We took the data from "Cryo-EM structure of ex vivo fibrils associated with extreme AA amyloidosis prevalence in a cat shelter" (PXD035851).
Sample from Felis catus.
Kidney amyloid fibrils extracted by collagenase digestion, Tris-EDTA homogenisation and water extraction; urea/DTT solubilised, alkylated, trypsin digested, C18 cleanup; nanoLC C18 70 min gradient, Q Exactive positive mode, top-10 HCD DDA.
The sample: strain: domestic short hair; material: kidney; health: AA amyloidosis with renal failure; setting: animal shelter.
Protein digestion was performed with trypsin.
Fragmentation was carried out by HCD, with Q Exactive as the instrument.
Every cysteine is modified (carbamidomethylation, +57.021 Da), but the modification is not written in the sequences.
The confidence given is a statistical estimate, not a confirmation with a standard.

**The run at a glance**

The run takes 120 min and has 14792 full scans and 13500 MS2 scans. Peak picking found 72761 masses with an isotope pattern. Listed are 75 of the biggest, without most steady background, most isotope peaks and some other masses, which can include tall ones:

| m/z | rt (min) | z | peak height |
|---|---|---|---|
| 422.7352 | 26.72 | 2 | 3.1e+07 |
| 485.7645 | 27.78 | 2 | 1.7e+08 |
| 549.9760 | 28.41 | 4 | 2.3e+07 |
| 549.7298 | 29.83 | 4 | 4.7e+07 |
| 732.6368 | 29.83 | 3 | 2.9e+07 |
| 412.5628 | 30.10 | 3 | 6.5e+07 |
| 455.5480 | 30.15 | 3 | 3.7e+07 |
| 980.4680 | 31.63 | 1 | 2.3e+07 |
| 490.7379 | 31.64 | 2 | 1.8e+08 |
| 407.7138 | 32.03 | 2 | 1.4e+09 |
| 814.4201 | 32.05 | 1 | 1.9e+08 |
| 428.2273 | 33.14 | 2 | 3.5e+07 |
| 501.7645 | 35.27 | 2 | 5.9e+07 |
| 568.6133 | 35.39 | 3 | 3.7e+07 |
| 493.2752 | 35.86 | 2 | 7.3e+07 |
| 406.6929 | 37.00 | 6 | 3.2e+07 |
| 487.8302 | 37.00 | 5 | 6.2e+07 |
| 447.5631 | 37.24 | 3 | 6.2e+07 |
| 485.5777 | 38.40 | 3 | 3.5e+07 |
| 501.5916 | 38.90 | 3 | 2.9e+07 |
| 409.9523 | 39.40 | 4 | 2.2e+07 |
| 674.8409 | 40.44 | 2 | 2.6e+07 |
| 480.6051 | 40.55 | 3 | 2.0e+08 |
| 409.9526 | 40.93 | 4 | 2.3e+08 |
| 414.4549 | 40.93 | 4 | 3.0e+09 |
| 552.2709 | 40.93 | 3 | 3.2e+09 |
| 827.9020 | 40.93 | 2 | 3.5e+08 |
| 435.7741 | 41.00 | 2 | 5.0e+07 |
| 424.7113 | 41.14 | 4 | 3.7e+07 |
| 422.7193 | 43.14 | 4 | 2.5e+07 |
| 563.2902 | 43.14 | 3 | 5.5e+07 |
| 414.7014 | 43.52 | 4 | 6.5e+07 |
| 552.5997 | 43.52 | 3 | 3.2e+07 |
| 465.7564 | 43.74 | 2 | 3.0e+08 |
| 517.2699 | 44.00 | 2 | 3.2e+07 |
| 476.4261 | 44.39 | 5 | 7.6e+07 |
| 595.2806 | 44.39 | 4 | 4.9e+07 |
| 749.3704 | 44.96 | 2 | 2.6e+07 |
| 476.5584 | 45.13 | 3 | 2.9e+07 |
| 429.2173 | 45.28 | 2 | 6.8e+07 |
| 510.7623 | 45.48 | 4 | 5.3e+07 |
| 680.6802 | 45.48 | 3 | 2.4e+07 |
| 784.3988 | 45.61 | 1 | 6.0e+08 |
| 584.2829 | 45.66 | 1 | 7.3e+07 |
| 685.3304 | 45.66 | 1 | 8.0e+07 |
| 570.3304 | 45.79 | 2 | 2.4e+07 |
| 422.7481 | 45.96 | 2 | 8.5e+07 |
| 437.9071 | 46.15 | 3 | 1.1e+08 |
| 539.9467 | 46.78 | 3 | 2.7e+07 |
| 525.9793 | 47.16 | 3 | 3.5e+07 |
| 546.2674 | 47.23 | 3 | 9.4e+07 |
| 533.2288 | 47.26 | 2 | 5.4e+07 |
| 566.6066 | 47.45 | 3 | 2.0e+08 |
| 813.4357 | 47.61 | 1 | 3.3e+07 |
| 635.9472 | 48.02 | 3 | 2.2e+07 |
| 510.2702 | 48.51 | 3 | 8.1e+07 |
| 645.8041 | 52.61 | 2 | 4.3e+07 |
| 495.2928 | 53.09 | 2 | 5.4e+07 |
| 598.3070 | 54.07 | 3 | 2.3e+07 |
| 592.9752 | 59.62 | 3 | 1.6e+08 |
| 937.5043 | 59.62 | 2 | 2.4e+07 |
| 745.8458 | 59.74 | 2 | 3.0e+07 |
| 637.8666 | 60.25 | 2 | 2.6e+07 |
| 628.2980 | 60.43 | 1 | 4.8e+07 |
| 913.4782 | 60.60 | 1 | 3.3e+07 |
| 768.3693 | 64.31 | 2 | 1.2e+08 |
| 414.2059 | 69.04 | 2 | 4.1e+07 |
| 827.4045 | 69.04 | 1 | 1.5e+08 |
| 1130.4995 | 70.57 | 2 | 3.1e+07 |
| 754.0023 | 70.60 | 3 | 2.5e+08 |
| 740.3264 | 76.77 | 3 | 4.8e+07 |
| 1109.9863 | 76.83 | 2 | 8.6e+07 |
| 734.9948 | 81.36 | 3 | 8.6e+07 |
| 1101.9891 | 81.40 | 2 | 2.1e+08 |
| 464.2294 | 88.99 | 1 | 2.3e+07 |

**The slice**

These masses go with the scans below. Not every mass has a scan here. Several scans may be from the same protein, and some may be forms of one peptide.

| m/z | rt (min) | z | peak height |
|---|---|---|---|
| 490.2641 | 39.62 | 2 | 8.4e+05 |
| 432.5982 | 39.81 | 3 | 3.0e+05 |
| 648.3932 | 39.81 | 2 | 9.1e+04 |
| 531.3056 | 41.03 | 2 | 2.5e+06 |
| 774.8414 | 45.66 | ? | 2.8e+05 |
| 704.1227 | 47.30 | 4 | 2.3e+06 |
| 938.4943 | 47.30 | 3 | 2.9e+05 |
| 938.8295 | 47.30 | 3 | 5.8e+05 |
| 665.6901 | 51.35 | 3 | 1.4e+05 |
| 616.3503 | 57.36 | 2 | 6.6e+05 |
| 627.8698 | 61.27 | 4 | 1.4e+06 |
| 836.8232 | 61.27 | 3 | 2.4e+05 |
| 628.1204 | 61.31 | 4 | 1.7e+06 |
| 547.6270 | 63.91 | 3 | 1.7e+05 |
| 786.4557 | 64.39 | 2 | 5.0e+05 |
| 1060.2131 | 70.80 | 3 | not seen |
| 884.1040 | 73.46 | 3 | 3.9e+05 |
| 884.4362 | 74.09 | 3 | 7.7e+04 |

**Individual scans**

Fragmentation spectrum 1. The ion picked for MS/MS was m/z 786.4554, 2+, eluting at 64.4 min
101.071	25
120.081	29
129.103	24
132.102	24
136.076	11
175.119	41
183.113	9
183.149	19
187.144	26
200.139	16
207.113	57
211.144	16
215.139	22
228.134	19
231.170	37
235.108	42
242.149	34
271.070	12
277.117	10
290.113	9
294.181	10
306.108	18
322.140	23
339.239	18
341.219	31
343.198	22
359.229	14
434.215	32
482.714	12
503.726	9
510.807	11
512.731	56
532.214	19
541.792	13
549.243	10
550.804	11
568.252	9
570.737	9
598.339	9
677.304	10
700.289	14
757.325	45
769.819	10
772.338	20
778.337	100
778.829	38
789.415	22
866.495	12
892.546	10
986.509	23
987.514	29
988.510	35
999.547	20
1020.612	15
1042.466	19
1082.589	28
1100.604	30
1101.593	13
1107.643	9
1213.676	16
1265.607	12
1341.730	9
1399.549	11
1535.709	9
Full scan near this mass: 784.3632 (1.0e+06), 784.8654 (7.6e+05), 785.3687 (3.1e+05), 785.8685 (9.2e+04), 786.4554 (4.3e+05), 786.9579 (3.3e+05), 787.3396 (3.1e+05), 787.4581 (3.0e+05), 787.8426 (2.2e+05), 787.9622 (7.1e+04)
Identified fragments: 132.102: y1; 231.170: y2; 359.229: y3; 235.108: b2; 322.140: b3; 789.415: b7; 999.547: b9; 1100.604: b10; 550.804: b10^2+; 1213.676: b11; 1341.730: b12; 341.219: y3-H2O; 1082.589: b10-H2O; 541.792: b10-H2O^2+; 598.339: b11-H2O^2+; 207.113: a2; 339.239: internal-PLK; 343.198: internal-TIQ; 101.071: immonium Q; 120.081: immonium F
Sequence: SFSPLKEPITIQVL (99%)
Protein: Peptidase M12B domain-containing protein (ADAMTS1, A0ABI7Y8T2)

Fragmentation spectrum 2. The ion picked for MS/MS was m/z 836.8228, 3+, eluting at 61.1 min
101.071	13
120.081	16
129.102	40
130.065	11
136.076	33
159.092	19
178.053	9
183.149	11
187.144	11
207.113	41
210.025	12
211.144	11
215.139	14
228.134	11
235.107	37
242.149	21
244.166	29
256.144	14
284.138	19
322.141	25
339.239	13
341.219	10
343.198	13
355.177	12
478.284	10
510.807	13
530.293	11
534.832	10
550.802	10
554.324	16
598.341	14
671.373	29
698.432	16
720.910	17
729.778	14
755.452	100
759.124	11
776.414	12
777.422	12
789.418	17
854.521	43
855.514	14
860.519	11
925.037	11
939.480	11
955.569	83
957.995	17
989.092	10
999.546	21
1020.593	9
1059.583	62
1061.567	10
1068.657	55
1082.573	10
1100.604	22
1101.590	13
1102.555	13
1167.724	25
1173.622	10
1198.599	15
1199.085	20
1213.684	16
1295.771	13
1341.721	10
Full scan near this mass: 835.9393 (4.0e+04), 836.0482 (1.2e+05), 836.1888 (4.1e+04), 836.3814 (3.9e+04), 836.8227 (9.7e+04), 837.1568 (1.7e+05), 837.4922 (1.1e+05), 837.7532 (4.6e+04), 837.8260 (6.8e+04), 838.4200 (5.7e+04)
Against scan 1, this peptide measures about 936.55 Da heavier. The peaks in common include scan 1's b2, b3, b7, b9, b10, b10^2+, b11 and b12. Shifted by that mass: that scan's y1 to 1068.657 (y10 here), y2 to 1167.724 (y11 here), y3 to 1295.771 (y12 here).
Identified fragments: 244.166: y2; 698.432: y6; 755.452: y7; 854.521: y8; 955.569: y9; 478.284: y9^2+; 1068.657: y10; 534.832: y10^2+; 1167.724: y11; 1295.771: y12; 860.519: y16^2+; 925.037: y17^2+; 989.092: y18^2+; 729.778: y20^3+; 235.107: b2; 322.141: b3; 789.418: b7; 999.546: b9; 1100.604: b10; 550.802: b10^2+; 1213.684: b11; 1341.721: b12; 671.373: b12^2+; 720.910: b13^2+; 129.102: y1-H2O; 1082.573: b10-H2O; 598.341: b11-H2O^2+; 207.113: a2; 183.149: internal-PL-CO; 187.144: internal-IT-CO; 211.144: internal-PL; 215.139: internal-IT; 228.134: internal-QV; 242.149: internal-IQ; 339.239: internal-PLK; 341.219: internal-IQV; 343.198: internal-TIQ; 101.071: immonium Q; 120.081: immonium F
Sequence: SFSPLKEPITIQVLTVGNALRPK (99%)
Protein: Peptidase M12B domain-containing protein (ADAMTS1, A0ABI7Y8T2)

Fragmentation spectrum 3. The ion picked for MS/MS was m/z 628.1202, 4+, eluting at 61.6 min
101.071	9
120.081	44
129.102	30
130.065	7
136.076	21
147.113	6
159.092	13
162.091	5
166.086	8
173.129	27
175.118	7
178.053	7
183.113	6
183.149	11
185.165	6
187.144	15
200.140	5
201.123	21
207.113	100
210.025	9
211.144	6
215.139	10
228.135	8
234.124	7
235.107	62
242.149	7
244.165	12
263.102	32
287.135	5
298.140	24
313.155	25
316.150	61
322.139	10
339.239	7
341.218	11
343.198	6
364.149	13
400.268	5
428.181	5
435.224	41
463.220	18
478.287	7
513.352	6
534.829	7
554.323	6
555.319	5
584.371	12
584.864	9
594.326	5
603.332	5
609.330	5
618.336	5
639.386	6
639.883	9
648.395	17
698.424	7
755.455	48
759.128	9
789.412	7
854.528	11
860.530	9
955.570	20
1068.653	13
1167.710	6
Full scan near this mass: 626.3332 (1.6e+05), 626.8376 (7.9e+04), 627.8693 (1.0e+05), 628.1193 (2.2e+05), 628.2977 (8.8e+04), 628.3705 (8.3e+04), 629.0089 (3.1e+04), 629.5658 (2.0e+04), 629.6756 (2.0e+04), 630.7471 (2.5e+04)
Identified fragments: 147.113: y1; 244.165: y2; 400.268: y3; 513.352: y4; 698.424: y6; 755.455: y7; 854.528: y8; 955.570: y9; 478.287: y9^2+; 1068.653: y10; 534.829: y10^2+; 1167.710: y11; 584.371: y11^2+; 648.395: y12^2+; 860.530: y16^2+; 235.107: b2; 322.139: b3; 789.412: b7; 129.102: y1-H2O; 639.386: y12-H2O^2+; 639.883: y12-NH3^2+; 435.224: b8-NH3^2+; 207.113: a2; 173.129: internal-TV-CO; 183.113: internal-TV-H2O; 183.149: internal-PL-CO; 187.144: internal-IT-CO; 200.140: internal-QV-CO; 201.123: internal-TV; 211.144: internal-PL; 215.139: internal-IT; 228.135: internal-QV; 242.149: internal-IQ; 339.239: internal-PLK; 341.218: internal-IQV; 343.198: internal-TIQ; 101.071: immonium Q; 120.081: immonium F
Sequence: SFSPLKEPITIQVLTVGNALRPK isolated at M+1 (99%)
Protein: Peptidase M12B domain-containing protein (ADAMTS1, A0ABI7Y8T2)

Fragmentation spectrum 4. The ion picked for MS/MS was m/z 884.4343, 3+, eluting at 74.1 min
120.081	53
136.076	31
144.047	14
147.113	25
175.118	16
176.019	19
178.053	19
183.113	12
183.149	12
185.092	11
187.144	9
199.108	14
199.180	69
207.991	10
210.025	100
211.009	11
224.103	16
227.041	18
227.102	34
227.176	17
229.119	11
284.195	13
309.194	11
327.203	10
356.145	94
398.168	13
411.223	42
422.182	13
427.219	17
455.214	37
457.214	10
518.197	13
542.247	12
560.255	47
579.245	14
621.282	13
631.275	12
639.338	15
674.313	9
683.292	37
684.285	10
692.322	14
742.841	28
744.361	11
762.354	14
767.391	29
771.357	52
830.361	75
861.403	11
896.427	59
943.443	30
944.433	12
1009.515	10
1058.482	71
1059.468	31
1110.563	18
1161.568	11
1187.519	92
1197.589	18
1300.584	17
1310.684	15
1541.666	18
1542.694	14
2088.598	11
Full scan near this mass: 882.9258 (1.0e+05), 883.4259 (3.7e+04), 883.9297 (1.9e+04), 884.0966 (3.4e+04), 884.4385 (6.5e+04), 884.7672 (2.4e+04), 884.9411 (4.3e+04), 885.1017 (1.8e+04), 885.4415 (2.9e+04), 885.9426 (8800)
Identified fragments: 147.113: y1; 411.223: y3; 639.338: y5; 767.391: y6; 896.427: y7; 1009.515: y8; 1110.563: y9; 1197.589: y10; 1310.684: y11; 579.245: b6; 692.322: b7; 398.168: b5-H2O; 674.313: b7-H2O; 120.081: immonium F; 136.076: immonium Y
Sequence: AADGTYILN[Deamidated]GDFTLSTLEQDITYK isolated at M+1 (85%) or AADGTYILNGDFTLSTLEQDITYK isolated at M+2 (5%)
Protein: Peptidase M12B domain-containing protein (ADAMTS1, A0ABI7Y8T2)

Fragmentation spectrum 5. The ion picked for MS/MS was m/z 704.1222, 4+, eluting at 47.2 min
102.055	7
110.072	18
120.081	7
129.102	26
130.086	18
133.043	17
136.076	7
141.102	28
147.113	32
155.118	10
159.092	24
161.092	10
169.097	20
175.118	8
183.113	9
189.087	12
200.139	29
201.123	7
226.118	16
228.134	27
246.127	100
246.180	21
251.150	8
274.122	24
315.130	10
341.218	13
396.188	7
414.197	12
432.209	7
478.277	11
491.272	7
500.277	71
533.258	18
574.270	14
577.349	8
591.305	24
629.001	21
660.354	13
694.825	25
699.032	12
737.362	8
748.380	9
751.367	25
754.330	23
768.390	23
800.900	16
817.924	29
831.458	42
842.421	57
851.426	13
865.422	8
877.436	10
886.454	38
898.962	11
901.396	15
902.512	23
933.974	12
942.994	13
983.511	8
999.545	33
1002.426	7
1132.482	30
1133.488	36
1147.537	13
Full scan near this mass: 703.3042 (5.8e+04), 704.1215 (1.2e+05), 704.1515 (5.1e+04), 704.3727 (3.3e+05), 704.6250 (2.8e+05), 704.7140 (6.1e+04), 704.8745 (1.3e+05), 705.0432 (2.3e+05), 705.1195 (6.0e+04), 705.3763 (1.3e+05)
Identified fragments: 147.113: y1; 246.180: y2; 831.458: y8; 999.545: y10; 500.277: y10^2+; 189.087: b2; 432.209: b5; 533.258: b6; 694.825: b14^2+; 751.367: b15^2+; 800.900: b16^2+; 851.426: b17^2+; 129.102: y1-H2O; 130.086: y1-NH3; 491.272: y10-H2O^2+; 315.130: b4-H2O; 414.197: b5-H2O; 842.421: b17-H2O^2+; 898.962: b18-H2O^2+; 161.092: a2; 226.118: internal-PAG; 102.055: immonium E; 110.072: immonium H; 136.076: immonium Y
Sequence: TSGSVTSAKPGYHDIVTIPAGATNIEVK (90%)
Protein: Peptidase M12B domain-containing protein (ADAMTS1, A0ABI7Y8T2)

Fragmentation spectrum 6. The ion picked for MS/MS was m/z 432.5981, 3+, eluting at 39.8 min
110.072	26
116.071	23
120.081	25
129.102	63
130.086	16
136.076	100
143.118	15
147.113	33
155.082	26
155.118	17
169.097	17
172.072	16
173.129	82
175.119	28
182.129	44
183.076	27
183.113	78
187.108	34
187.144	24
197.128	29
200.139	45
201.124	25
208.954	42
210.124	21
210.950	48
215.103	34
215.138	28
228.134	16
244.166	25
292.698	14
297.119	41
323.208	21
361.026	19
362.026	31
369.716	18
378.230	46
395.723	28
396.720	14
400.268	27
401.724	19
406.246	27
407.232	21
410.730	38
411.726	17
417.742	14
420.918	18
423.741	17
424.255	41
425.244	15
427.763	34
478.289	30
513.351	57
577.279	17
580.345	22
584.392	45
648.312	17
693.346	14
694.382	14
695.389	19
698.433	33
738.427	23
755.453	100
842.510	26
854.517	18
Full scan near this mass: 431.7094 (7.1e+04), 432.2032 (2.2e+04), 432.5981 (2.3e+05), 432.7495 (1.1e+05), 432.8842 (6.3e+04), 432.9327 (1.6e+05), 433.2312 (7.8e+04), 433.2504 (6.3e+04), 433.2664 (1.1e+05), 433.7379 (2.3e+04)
Relative to scan 2, this peptide measures about 1212.67 Da lighter. Shared peaks include that scan's y2, y6, y7, y8 and y9^2+.
Identified fragments: 147.113: y1; 244.166: y2; 400.268: y3; 513.351: y4; 584.392: y5; 292.698: y5^2+; 698.433: y6; 755.453: y7; 378.230: y7^2+; 854.517: y8; 427.763: y8^2+; 478.289: y9^2+; 228.134: b2; 129.102: y1-H2O; 130.086: y1-NH3; 738.427: y7-NH3; 369.716: y7-NH3^2+; 210.124: b2-H2O; 323.208: b3-H2O; 424.255: b4-H2O; 425.244: b4-NH3; 580.345: b6-H2O; 694.382: b7-H2O; 200.139: a2
Sequence: QVLTVGNALRPK (99%)
Protein: Peptidase M12B domain-containing protein (ADAMTS1, A0ABI7Y8T2)

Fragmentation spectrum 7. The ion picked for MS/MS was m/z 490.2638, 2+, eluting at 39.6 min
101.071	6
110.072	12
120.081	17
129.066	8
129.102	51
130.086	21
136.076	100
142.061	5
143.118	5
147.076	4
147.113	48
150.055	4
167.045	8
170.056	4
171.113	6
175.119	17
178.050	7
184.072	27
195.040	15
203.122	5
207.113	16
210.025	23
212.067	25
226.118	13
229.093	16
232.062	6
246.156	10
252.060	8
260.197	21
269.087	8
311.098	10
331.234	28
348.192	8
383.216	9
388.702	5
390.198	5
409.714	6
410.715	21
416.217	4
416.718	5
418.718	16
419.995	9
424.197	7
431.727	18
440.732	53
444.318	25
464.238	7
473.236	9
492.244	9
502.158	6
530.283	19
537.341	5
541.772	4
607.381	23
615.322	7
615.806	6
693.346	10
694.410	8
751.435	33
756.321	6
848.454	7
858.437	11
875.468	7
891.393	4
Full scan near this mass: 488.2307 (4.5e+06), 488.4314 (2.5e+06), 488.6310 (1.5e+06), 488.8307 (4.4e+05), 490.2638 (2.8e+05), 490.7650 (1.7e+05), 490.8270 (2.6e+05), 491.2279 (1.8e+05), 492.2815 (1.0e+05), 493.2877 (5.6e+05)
Identified fragments: 147.113: y1; 260.197: y2; 331.234: y3; 444.318: y4; 607.381: y5; 694.410: y6; 751.435: y7; 229.093: b2; 129.102: y1-H2O; 130.086: y1-NH3; 848.454: y8-NH3; 212.067: b2-NH3; 269.087: b3-NH3; 348.192: internal-YLA; 136.076: immonium Y
Sequence: NNGSYLAIK (99%)
Protein: Peptidase M12B domain-containing protein (ADAMTS1, A0ABI7Y8T2)

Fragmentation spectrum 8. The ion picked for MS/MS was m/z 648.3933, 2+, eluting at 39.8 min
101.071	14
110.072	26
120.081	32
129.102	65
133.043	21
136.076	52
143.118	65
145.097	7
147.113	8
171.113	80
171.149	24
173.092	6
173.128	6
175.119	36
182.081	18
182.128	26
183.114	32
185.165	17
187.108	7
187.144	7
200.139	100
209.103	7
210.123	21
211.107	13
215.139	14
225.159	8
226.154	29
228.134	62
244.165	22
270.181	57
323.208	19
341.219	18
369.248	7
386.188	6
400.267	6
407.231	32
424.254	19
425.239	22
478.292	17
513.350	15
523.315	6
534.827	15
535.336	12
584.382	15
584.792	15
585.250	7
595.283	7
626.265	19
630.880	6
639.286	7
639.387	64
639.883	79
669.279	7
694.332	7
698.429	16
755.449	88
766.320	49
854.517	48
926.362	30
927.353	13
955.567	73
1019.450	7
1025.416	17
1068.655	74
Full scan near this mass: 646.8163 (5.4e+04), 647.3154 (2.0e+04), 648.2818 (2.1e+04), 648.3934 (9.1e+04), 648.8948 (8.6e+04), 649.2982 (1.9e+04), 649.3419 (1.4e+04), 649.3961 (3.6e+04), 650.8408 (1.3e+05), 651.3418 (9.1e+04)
The same neutral mass as scan 6, at another charge and at about the same time. Recurring here: scan 6's y2, y3, y4, y5, y6, y7, y8 and y9^2+.
Identified fragments: 147.113: y1; 244.165: y2; 400.267: y3; 513.350: y4; 584.382: y5; 698.429: y6; 755.449: y7; 854.517: y8; 955.567: y9; 478.292: y9^2+; 1068.655: y10; 534.827: y10^2+; 228.134: b2; 341.219: b3; 129.102: y1-H2O; 226.154: y2-H2O; 210.123: b2-H2O; 211.107: b2-NH3; 323.208: b3-H2O; 424.254: b4-H2O; 425.239: b4-NH3; 523.315: b5-H2O; 101.071: a1; 200.139: a2; 639.387: parent-H2O^2+; 639.883: parent-NH3^2+; 187.144: internal-LT-CO; 215.139: internal-LT
Sequence: QVLTVGNALRPK (99%)
Protein: Peptidase M12B domain-containing protein (ADAMTS1, A0ABI7Y8T2)

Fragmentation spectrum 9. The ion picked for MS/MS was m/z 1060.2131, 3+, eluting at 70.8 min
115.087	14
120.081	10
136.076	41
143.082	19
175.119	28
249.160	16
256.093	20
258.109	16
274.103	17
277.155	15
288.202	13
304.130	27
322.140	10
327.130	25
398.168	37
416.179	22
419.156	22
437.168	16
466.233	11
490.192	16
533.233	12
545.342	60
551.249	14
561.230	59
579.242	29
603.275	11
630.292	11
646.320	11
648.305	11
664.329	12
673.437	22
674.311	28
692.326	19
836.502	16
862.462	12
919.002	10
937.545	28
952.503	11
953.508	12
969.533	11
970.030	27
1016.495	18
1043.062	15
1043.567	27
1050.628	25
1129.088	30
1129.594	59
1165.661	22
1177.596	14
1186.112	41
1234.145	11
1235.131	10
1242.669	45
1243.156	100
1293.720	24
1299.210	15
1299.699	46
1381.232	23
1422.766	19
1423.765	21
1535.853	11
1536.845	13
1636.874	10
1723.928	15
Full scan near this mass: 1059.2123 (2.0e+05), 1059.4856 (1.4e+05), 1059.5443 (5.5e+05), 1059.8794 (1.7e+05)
Identified fragments: 175.119: y1; 288.202: y2; 545.342: y5; 673.437: y6; 836.502: y7; 937.545: y8; 1050.628: y9; 1165.661: y10; 1293.720: y11; 1422.766: y12; 1535.853: y13; 1636.874: y14; 1723.928: y15; 862.462: y15^2+; 919.002: y16^2+; 969.533: y17^2+; 1043.062: y18^2+; 1129.088: y20^2+; 1186.112: y21^2+; 1242.669: y22^2+; 1299.210: y23^2+; 143.082: b2; 258.109: b3; 416.179: b5; 579.242: b6; 692.326: b7; 1177.596: y21-NH3^2+; 1234.145: y22-NH3^2+; 398.168: b5-H2O; 561.230: b6-H2O; 674.311: b7-H2O; 115.087: a2; 551.249: a6; 664.329: a7; 249.160: internal-YI-CO; 256.093: internal-DGT-H2O; 274.103: internal-DGT; 277.155: internal-YI; 304.130: internal-GTY-H2O; 322.140: internal-GTY; 437.168: internal-DGTY; 120.081: immonium F; 136.076: immonium Y; 970.030: y17^2+ isotope; 1043.567: y18^2+ isotope; 1129.594: y20^2+ isotope; 1423.765: y12 isotope; 1536.845: y13 isotope
Sequence: AADGTYILNGDFTLSTLEQDITYKGTVLR isolated at M+3 (98%)
Protein: Peptidase M12B domain-containing protein (ADAMTS1, A0ABI7Y8T2)

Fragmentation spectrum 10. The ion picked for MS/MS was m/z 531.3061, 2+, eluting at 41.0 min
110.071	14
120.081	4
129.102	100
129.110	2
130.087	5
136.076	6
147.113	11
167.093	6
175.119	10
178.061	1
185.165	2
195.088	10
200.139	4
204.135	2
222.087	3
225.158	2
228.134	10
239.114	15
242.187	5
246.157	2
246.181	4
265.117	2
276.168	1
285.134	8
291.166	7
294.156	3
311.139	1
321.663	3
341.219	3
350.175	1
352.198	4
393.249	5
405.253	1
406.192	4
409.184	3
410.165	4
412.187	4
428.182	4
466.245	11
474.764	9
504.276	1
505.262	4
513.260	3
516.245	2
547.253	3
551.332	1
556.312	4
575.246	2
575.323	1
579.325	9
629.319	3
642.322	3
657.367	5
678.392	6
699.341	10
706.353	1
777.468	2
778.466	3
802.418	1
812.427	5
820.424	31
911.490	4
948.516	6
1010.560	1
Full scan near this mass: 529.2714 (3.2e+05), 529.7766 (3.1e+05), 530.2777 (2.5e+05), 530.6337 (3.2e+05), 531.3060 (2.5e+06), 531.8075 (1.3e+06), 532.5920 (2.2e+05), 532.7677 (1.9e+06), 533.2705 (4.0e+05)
Identified fragments: 147.113: y1; 246.181: y2; 393.249: y3; 556.312: y4; 657.367: y5; 820.424: y6; 948.516: y7; 474.764: y7^2+; 242.187: b2; 405.253: b3; 129.102: y1-H2O; 130.087: y1-NH3; 802.418: y6-H2O; 466.245: y7-NH3^2+; 225.158: b2-NH3; 412.187: internal-TYF; 428.182: internal-YTY; 575.246: internal-YTYF; 120.081: immonium F; 136.076: immonium Y
Sequence: IKYTYFVK (99%)
Protein: Peptidase M12B domain-containing protein (ADAMTS1, A0ABI7Y8T2)

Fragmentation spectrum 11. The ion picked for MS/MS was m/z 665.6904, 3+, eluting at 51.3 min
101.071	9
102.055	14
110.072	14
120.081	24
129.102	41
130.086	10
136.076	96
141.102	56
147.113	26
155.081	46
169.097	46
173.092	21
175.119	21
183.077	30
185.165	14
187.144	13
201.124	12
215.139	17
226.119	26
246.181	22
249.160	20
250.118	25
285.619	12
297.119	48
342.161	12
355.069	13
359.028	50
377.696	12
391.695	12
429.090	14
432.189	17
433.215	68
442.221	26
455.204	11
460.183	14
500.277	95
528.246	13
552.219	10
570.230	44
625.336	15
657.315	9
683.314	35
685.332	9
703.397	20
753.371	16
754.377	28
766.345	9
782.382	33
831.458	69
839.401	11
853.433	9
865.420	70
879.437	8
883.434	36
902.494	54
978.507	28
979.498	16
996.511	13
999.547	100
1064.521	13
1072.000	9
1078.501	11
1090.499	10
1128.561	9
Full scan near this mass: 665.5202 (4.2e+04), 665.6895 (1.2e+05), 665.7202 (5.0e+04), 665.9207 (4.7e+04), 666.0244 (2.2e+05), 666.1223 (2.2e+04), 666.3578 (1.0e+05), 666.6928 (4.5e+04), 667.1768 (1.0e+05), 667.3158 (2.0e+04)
Relative to scan 5, the neutral mass is about 818.41 Da lighter. The peaks in common include that scan's y1, y2, y8, y10 and y10^2+. Moved by the same mass, divided by the ion's charge: that scan's b14^2+ to 285.619 (b5^2+ here), b15^2+ to 342.161 (b6^2+ here), b16^2+ to 391.695 (b7^2+ here), b17^2+ to 442.221 (b8^2+ here).
Identified fragments: 147.113: y1; 246.181: y2; 703.397: y6; 831.458: y8; 902.494: y9; 999.547: y10; 500.277: y10^2+; 155.081: b2; 455.204: b4; 570.230: b5; 285.619: b5^2+; 683.314: b6; 342.161: b6^2+; 782.382: b7; 391.695: b7^2+; 883.434: b8; 442.221: b8^2+; 996.511: b9; 754.377: b15^2+; 129.102: y1-H2O; 130.086: y1-NH3; 552.219: b5-H2O; 865.420: b8-H2O; 433.215: b8-H2O^2+; 978.507: b9-H2O; 141.102: internal-PA-CO; 169.097: internal-PA; 173.092: internal-AT; 187.144: internal-TI-CO; 201.124: internal-VT; 215.139: internal-TI; 226.119: internal-PAG; 102.055: immonium E; 110.072: immonium H; 136.076: immonium Y
Sequence: PGYHDIVTIPAGATNIEVK (99%)
Protein: Peptidase M12B domain-containing protein (ADAMTS1, A0ABI7Y8T2)

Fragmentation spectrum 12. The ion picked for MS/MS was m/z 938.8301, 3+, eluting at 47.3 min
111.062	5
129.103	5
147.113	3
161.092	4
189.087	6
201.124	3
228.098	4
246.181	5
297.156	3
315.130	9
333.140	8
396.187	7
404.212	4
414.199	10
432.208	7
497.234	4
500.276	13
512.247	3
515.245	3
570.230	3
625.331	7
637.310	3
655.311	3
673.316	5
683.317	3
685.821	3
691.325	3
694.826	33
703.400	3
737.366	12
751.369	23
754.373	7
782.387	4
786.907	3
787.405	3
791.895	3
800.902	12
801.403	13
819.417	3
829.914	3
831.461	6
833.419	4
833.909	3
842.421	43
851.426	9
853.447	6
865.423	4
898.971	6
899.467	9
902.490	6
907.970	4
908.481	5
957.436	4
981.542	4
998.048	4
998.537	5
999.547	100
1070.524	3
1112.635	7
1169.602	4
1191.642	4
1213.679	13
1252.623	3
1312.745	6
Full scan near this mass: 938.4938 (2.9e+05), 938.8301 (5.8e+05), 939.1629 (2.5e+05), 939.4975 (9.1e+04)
Identified fragments: 147.113: y1; 246.181: y2; 703.400: y6; 831.461: y8; 902.490: y9; 999.547: y10; 500.276: y10^2+; 1112.635: y11; 1213.679: y12; 1312.745: y13; 1191.642: y23^2+; 189.087: b2; 333.140: b4; 432.208: b5; 691.325: b8; 819.417: b9; 637.310: b13^2+; 694.826: b14^2+; 751.369: b15^2+; 800.902: b16^2+; 851.426: b17^2+; 907.970: b18^2+; 129.103: y1-H2O; 981.542: y10-H2O; 228.098: b3-H2O; 315.130: b4-H2O; 414.199: b5-H2O; 515.245: b6-H2O; 673.316: b8-H2O; 801.403: b9-H2O; 685.821: b14-H2O^2+; 791.895: b16-H2O^2+; 842.421: b17-H2O^2+; 898.971: b18-H2O^2+; 161.092: a2; 404.212: a5; 201.124: internal-VT; 297.156: internal-PAGA; 512.247: internal-PAGATN; 570.230: internal-PGYHD; 683.317: internal-PGYHDI; 899.467: b18-H2O^2+ isotope
Sequence: TSGSVTSAKPGYHDIVTIPAGATNIEVK isolated at M+1 (99%)
Protein: Peptidase M12B domain-containing protein (ADAMTS1, A0ABI7Y8T2)

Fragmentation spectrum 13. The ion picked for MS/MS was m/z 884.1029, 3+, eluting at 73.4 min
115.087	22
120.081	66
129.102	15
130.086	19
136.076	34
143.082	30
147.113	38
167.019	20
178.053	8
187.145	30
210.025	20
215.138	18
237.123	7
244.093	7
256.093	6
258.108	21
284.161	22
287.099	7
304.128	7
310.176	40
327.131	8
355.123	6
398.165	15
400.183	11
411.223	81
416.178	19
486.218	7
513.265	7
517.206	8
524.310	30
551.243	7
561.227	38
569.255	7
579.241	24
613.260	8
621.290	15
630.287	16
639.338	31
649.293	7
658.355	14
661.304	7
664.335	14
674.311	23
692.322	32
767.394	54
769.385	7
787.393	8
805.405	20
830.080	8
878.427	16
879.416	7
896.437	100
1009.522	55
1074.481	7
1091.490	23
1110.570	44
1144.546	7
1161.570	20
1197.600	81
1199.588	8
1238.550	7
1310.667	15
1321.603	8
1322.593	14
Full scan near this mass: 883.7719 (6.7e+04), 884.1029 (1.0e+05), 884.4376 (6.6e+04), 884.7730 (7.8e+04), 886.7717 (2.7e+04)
Identified fragments: 147.113: y1; 310.176: y2; 411.223: y3; 524.310: y4; 639.338: y5; 767.394: y6; 896.437: y7; 1009.522: y8; 1110.570: y9; 1197.600: y10; 143.082: b2; 258.108: b3; 416.178: b5; 579.241: b6; 692.322: b7; 805.405: b8; 1091.490: b11; 129.102: y1-H2O; 130.086: y1-NH3; 878.427: y7-H2O; 879.416: y7-NH3; 398.165: b5-H2O; 561.227: b6-H2O; 674.311: b7-H2O; 787.393: b8-H2O; 1074.481: b11-NH3; 1321.603: b13-H2O; 1322.593: b13-NH3; 115.087: a2; 551.243: a6; 664.335: a7; 187.145: internal-TL-CO; 215.138: internal-TL; 244.093: internal-QD; 287.099: internal-NGD; 400.183: internal-LNGD; 486.218: internal-LEQD; 120.081: immonium F; 136.076: immonium Y
Sequence: AADGTYILNGDFTLSTLEQDITYK isolated at M+1 (98%)
Protein: Peptidase M12B domain-containing protein (ADAMTS1, A0ABI7Y8T2)

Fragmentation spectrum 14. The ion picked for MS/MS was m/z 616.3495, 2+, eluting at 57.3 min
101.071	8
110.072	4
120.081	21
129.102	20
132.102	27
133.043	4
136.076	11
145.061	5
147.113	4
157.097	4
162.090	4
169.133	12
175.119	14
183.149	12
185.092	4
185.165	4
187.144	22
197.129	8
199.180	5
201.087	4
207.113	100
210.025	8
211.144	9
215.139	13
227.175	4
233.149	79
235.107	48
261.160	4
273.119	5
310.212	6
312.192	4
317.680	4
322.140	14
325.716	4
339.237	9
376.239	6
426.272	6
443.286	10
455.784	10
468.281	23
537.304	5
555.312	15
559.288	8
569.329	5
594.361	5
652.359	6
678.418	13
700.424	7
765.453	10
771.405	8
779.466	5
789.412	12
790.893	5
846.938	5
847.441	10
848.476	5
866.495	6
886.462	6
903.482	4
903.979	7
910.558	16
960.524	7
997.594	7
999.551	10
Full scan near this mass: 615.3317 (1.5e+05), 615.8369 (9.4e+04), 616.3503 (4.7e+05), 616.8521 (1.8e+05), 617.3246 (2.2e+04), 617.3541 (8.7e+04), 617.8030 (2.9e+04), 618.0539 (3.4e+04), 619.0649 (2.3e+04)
Against scan 1, the neutral mass is about 340.21 Da lighter. Recurring here: scan 1's b2, b3, b7, b9 and y1.
Identified fragments: 132.102: y1; 233.149: y2; 443.286: y4; 700.424: y6; 910.558: y8; 455.784: y8^2+; 997.594: y9; 235.107: b2; 322.140: b3; 789.412: b7; 886.462: b8; 999.551: b9; 215.139: y2-H2O; 771.405: b7-H2O; 207.113: a2; 157.097: internal-SP-CO; 183.149: internal-PL-CO; 185.092: internal-SP; 211.144: internal-PL; 312.192: internal-PIT; 339.237: internal-PLK; 426.272: internal-SPLK; 468.281: internal-PLKE; 678.418: internal-PLKEPI; 120.081: immonium F
Sequence: SFSPLKEPITI (99%)
Protein: Peptidase M12B domain-containing protein (ADAMTS1, A0ABI7Y8T2)

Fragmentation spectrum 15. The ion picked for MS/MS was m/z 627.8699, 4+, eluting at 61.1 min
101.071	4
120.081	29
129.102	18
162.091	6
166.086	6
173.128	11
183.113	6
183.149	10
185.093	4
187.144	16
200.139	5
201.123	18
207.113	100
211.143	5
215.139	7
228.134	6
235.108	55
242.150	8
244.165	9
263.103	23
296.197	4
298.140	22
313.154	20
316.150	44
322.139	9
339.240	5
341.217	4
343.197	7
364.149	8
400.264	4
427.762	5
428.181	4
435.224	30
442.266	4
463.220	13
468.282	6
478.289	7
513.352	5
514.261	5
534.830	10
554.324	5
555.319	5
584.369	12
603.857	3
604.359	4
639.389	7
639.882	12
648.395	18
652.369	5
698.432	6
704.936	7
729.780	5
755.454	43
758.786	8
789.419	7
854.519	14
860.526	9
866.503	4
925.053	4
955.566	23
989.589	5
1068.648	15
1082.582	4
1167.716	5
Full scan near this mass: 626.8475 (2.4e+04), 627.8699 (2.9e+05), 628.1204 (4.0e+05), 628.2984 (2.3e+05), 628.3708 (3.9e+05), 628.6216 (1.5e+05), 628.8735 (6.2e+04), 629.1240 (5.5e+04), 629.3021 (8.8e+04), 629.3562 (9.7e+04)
Same neutral mass as scan 2, in a different charge state and at about the same time. The peaks in common include that scan's y9, y9^2+, y10, y10^2+, y11, y16^2+, y17^2+ and y20^3+.
Identified fragments: 244.165: y2; 400.264: y3; 513.352: y4; 698.432: y6; 755.454: y7; 854.519: y8; 427.762: y8^2+; 955.566: y9; 478.289: y9^2+; 1068.648: y10; 534.830: y10^2+; 1167.716: y11; 584.369: y11^2+; 648.395: y12^2+; 704.936: y13^2+; 860.526: y16^2+; 925.053: y17^2+; 729.780: y20^3+; 758.786: y21^3+; 235.108: b2; 322.139: b3; 789.419: b7; 129.102: y1-H2O; 639.389: y12-H2O^2+; 639.882: y12-NH3^2+; 514.261: b5-H2O; 435.224: b8-NH3^2+; 1082.582: b10-H2O; 207.113: a2; 173.128: internal-TV-CO; 183.113: internal-TV-H2O; 183.149: internal-PL-CO; 185.093: internal-SP; 187.144: internal-IT-CO; 200.139: internal-QV-CO; 201.123: internal-TV; 211.143: internal-PL; 215.139: internal-IT; 228.134: internal-QV; 242.150: internal-IQ; 339.240: internal-PLK; 341.217: internal-IQV; 343.197: internal-TIQ; 442.266: internal-TIQV; 468.282: internal-PLKE; 101.071: immonium Q; 120.081: immonium F
Sequence: SFSPLKEPITIQVLTVGNALRPK (99%)
Protein: Peptidase M12B domain-containing protein (ADAMTS1, A0ABI7Y8T2)

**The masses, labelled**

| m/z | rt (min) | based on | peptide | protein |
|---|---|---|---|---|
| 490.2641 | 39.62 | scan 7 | NNGSYLAIK | ADAMTS1 |
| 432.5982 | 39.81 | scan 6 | QVLTVGNALRPK | ADAMTS1 |
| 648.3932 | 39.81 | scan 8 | QVLTVGNALRPK | ADAMTS1 |
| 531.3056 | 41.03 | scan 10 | IKYTYFVK | ADAMTS1 |
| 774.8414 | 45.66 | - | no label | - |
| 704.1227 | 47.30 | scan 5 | TSGSVTSAKPGYHDIVTIPAGATNIEVK | ADAMTS1 |
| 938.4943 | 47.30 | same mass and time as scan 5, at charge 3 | TSGSVTSAKPGYHDIVTIPAGATNIEVK | ADAMTS1 |
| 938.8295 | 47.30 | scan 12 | TSGSVTSAKPGYHDIVTIPAGATNIEVK isolated at M+1 | ADAMTS1 |
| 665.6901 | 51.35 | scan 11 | PGYHDIVTIPAGATNIEVK | ADAMTS1 |
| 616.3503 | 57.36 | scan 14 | SFSPLKEPITI | ADAMTS1 |
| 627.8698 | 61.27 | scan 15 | SFSPLKEPITIQVLTVGNALRPK | ADAMTS1 |
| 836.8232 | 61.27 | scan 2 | SFSPLKEPITIQVLTVGNALRPK | ADAMTS1 |
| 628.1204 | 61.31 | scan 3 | SFSPLKEPITIQVLTVGNALRPK isolated at M+1 | ADAMTS1 |
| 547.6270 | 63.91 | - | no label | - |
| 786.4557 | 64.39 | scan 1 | SFSPLKEPITIQVL | ADAMTS1 |
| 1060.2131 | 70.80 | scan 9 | AADGTYILNGDFTLSTLEQDITYKGTVLR isolated at M+3 | ADAMTS1 |
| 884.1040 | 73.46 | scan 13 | AADGTYILNGDFTLSTLEQDITYK isolated at M+1 | ADAMTS1 |
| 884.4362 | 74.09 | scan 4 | AADGTYILN[Deamidated]GDFTLSTLEQDITYK isolated at M+1 | ADAMTS1 |

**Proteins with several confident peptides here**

- Scans 1, 2, 3, 4, 5, 6, 7, 8, 9, 10, 11, 12, 13, 14 and 15: 10 peptides of Peptidase M12B domain-containing protein (ADAMTS1, A0ABI7Y8T2). These scans cover residues 730-757, 766-803 and 816-846 of its 970 residues.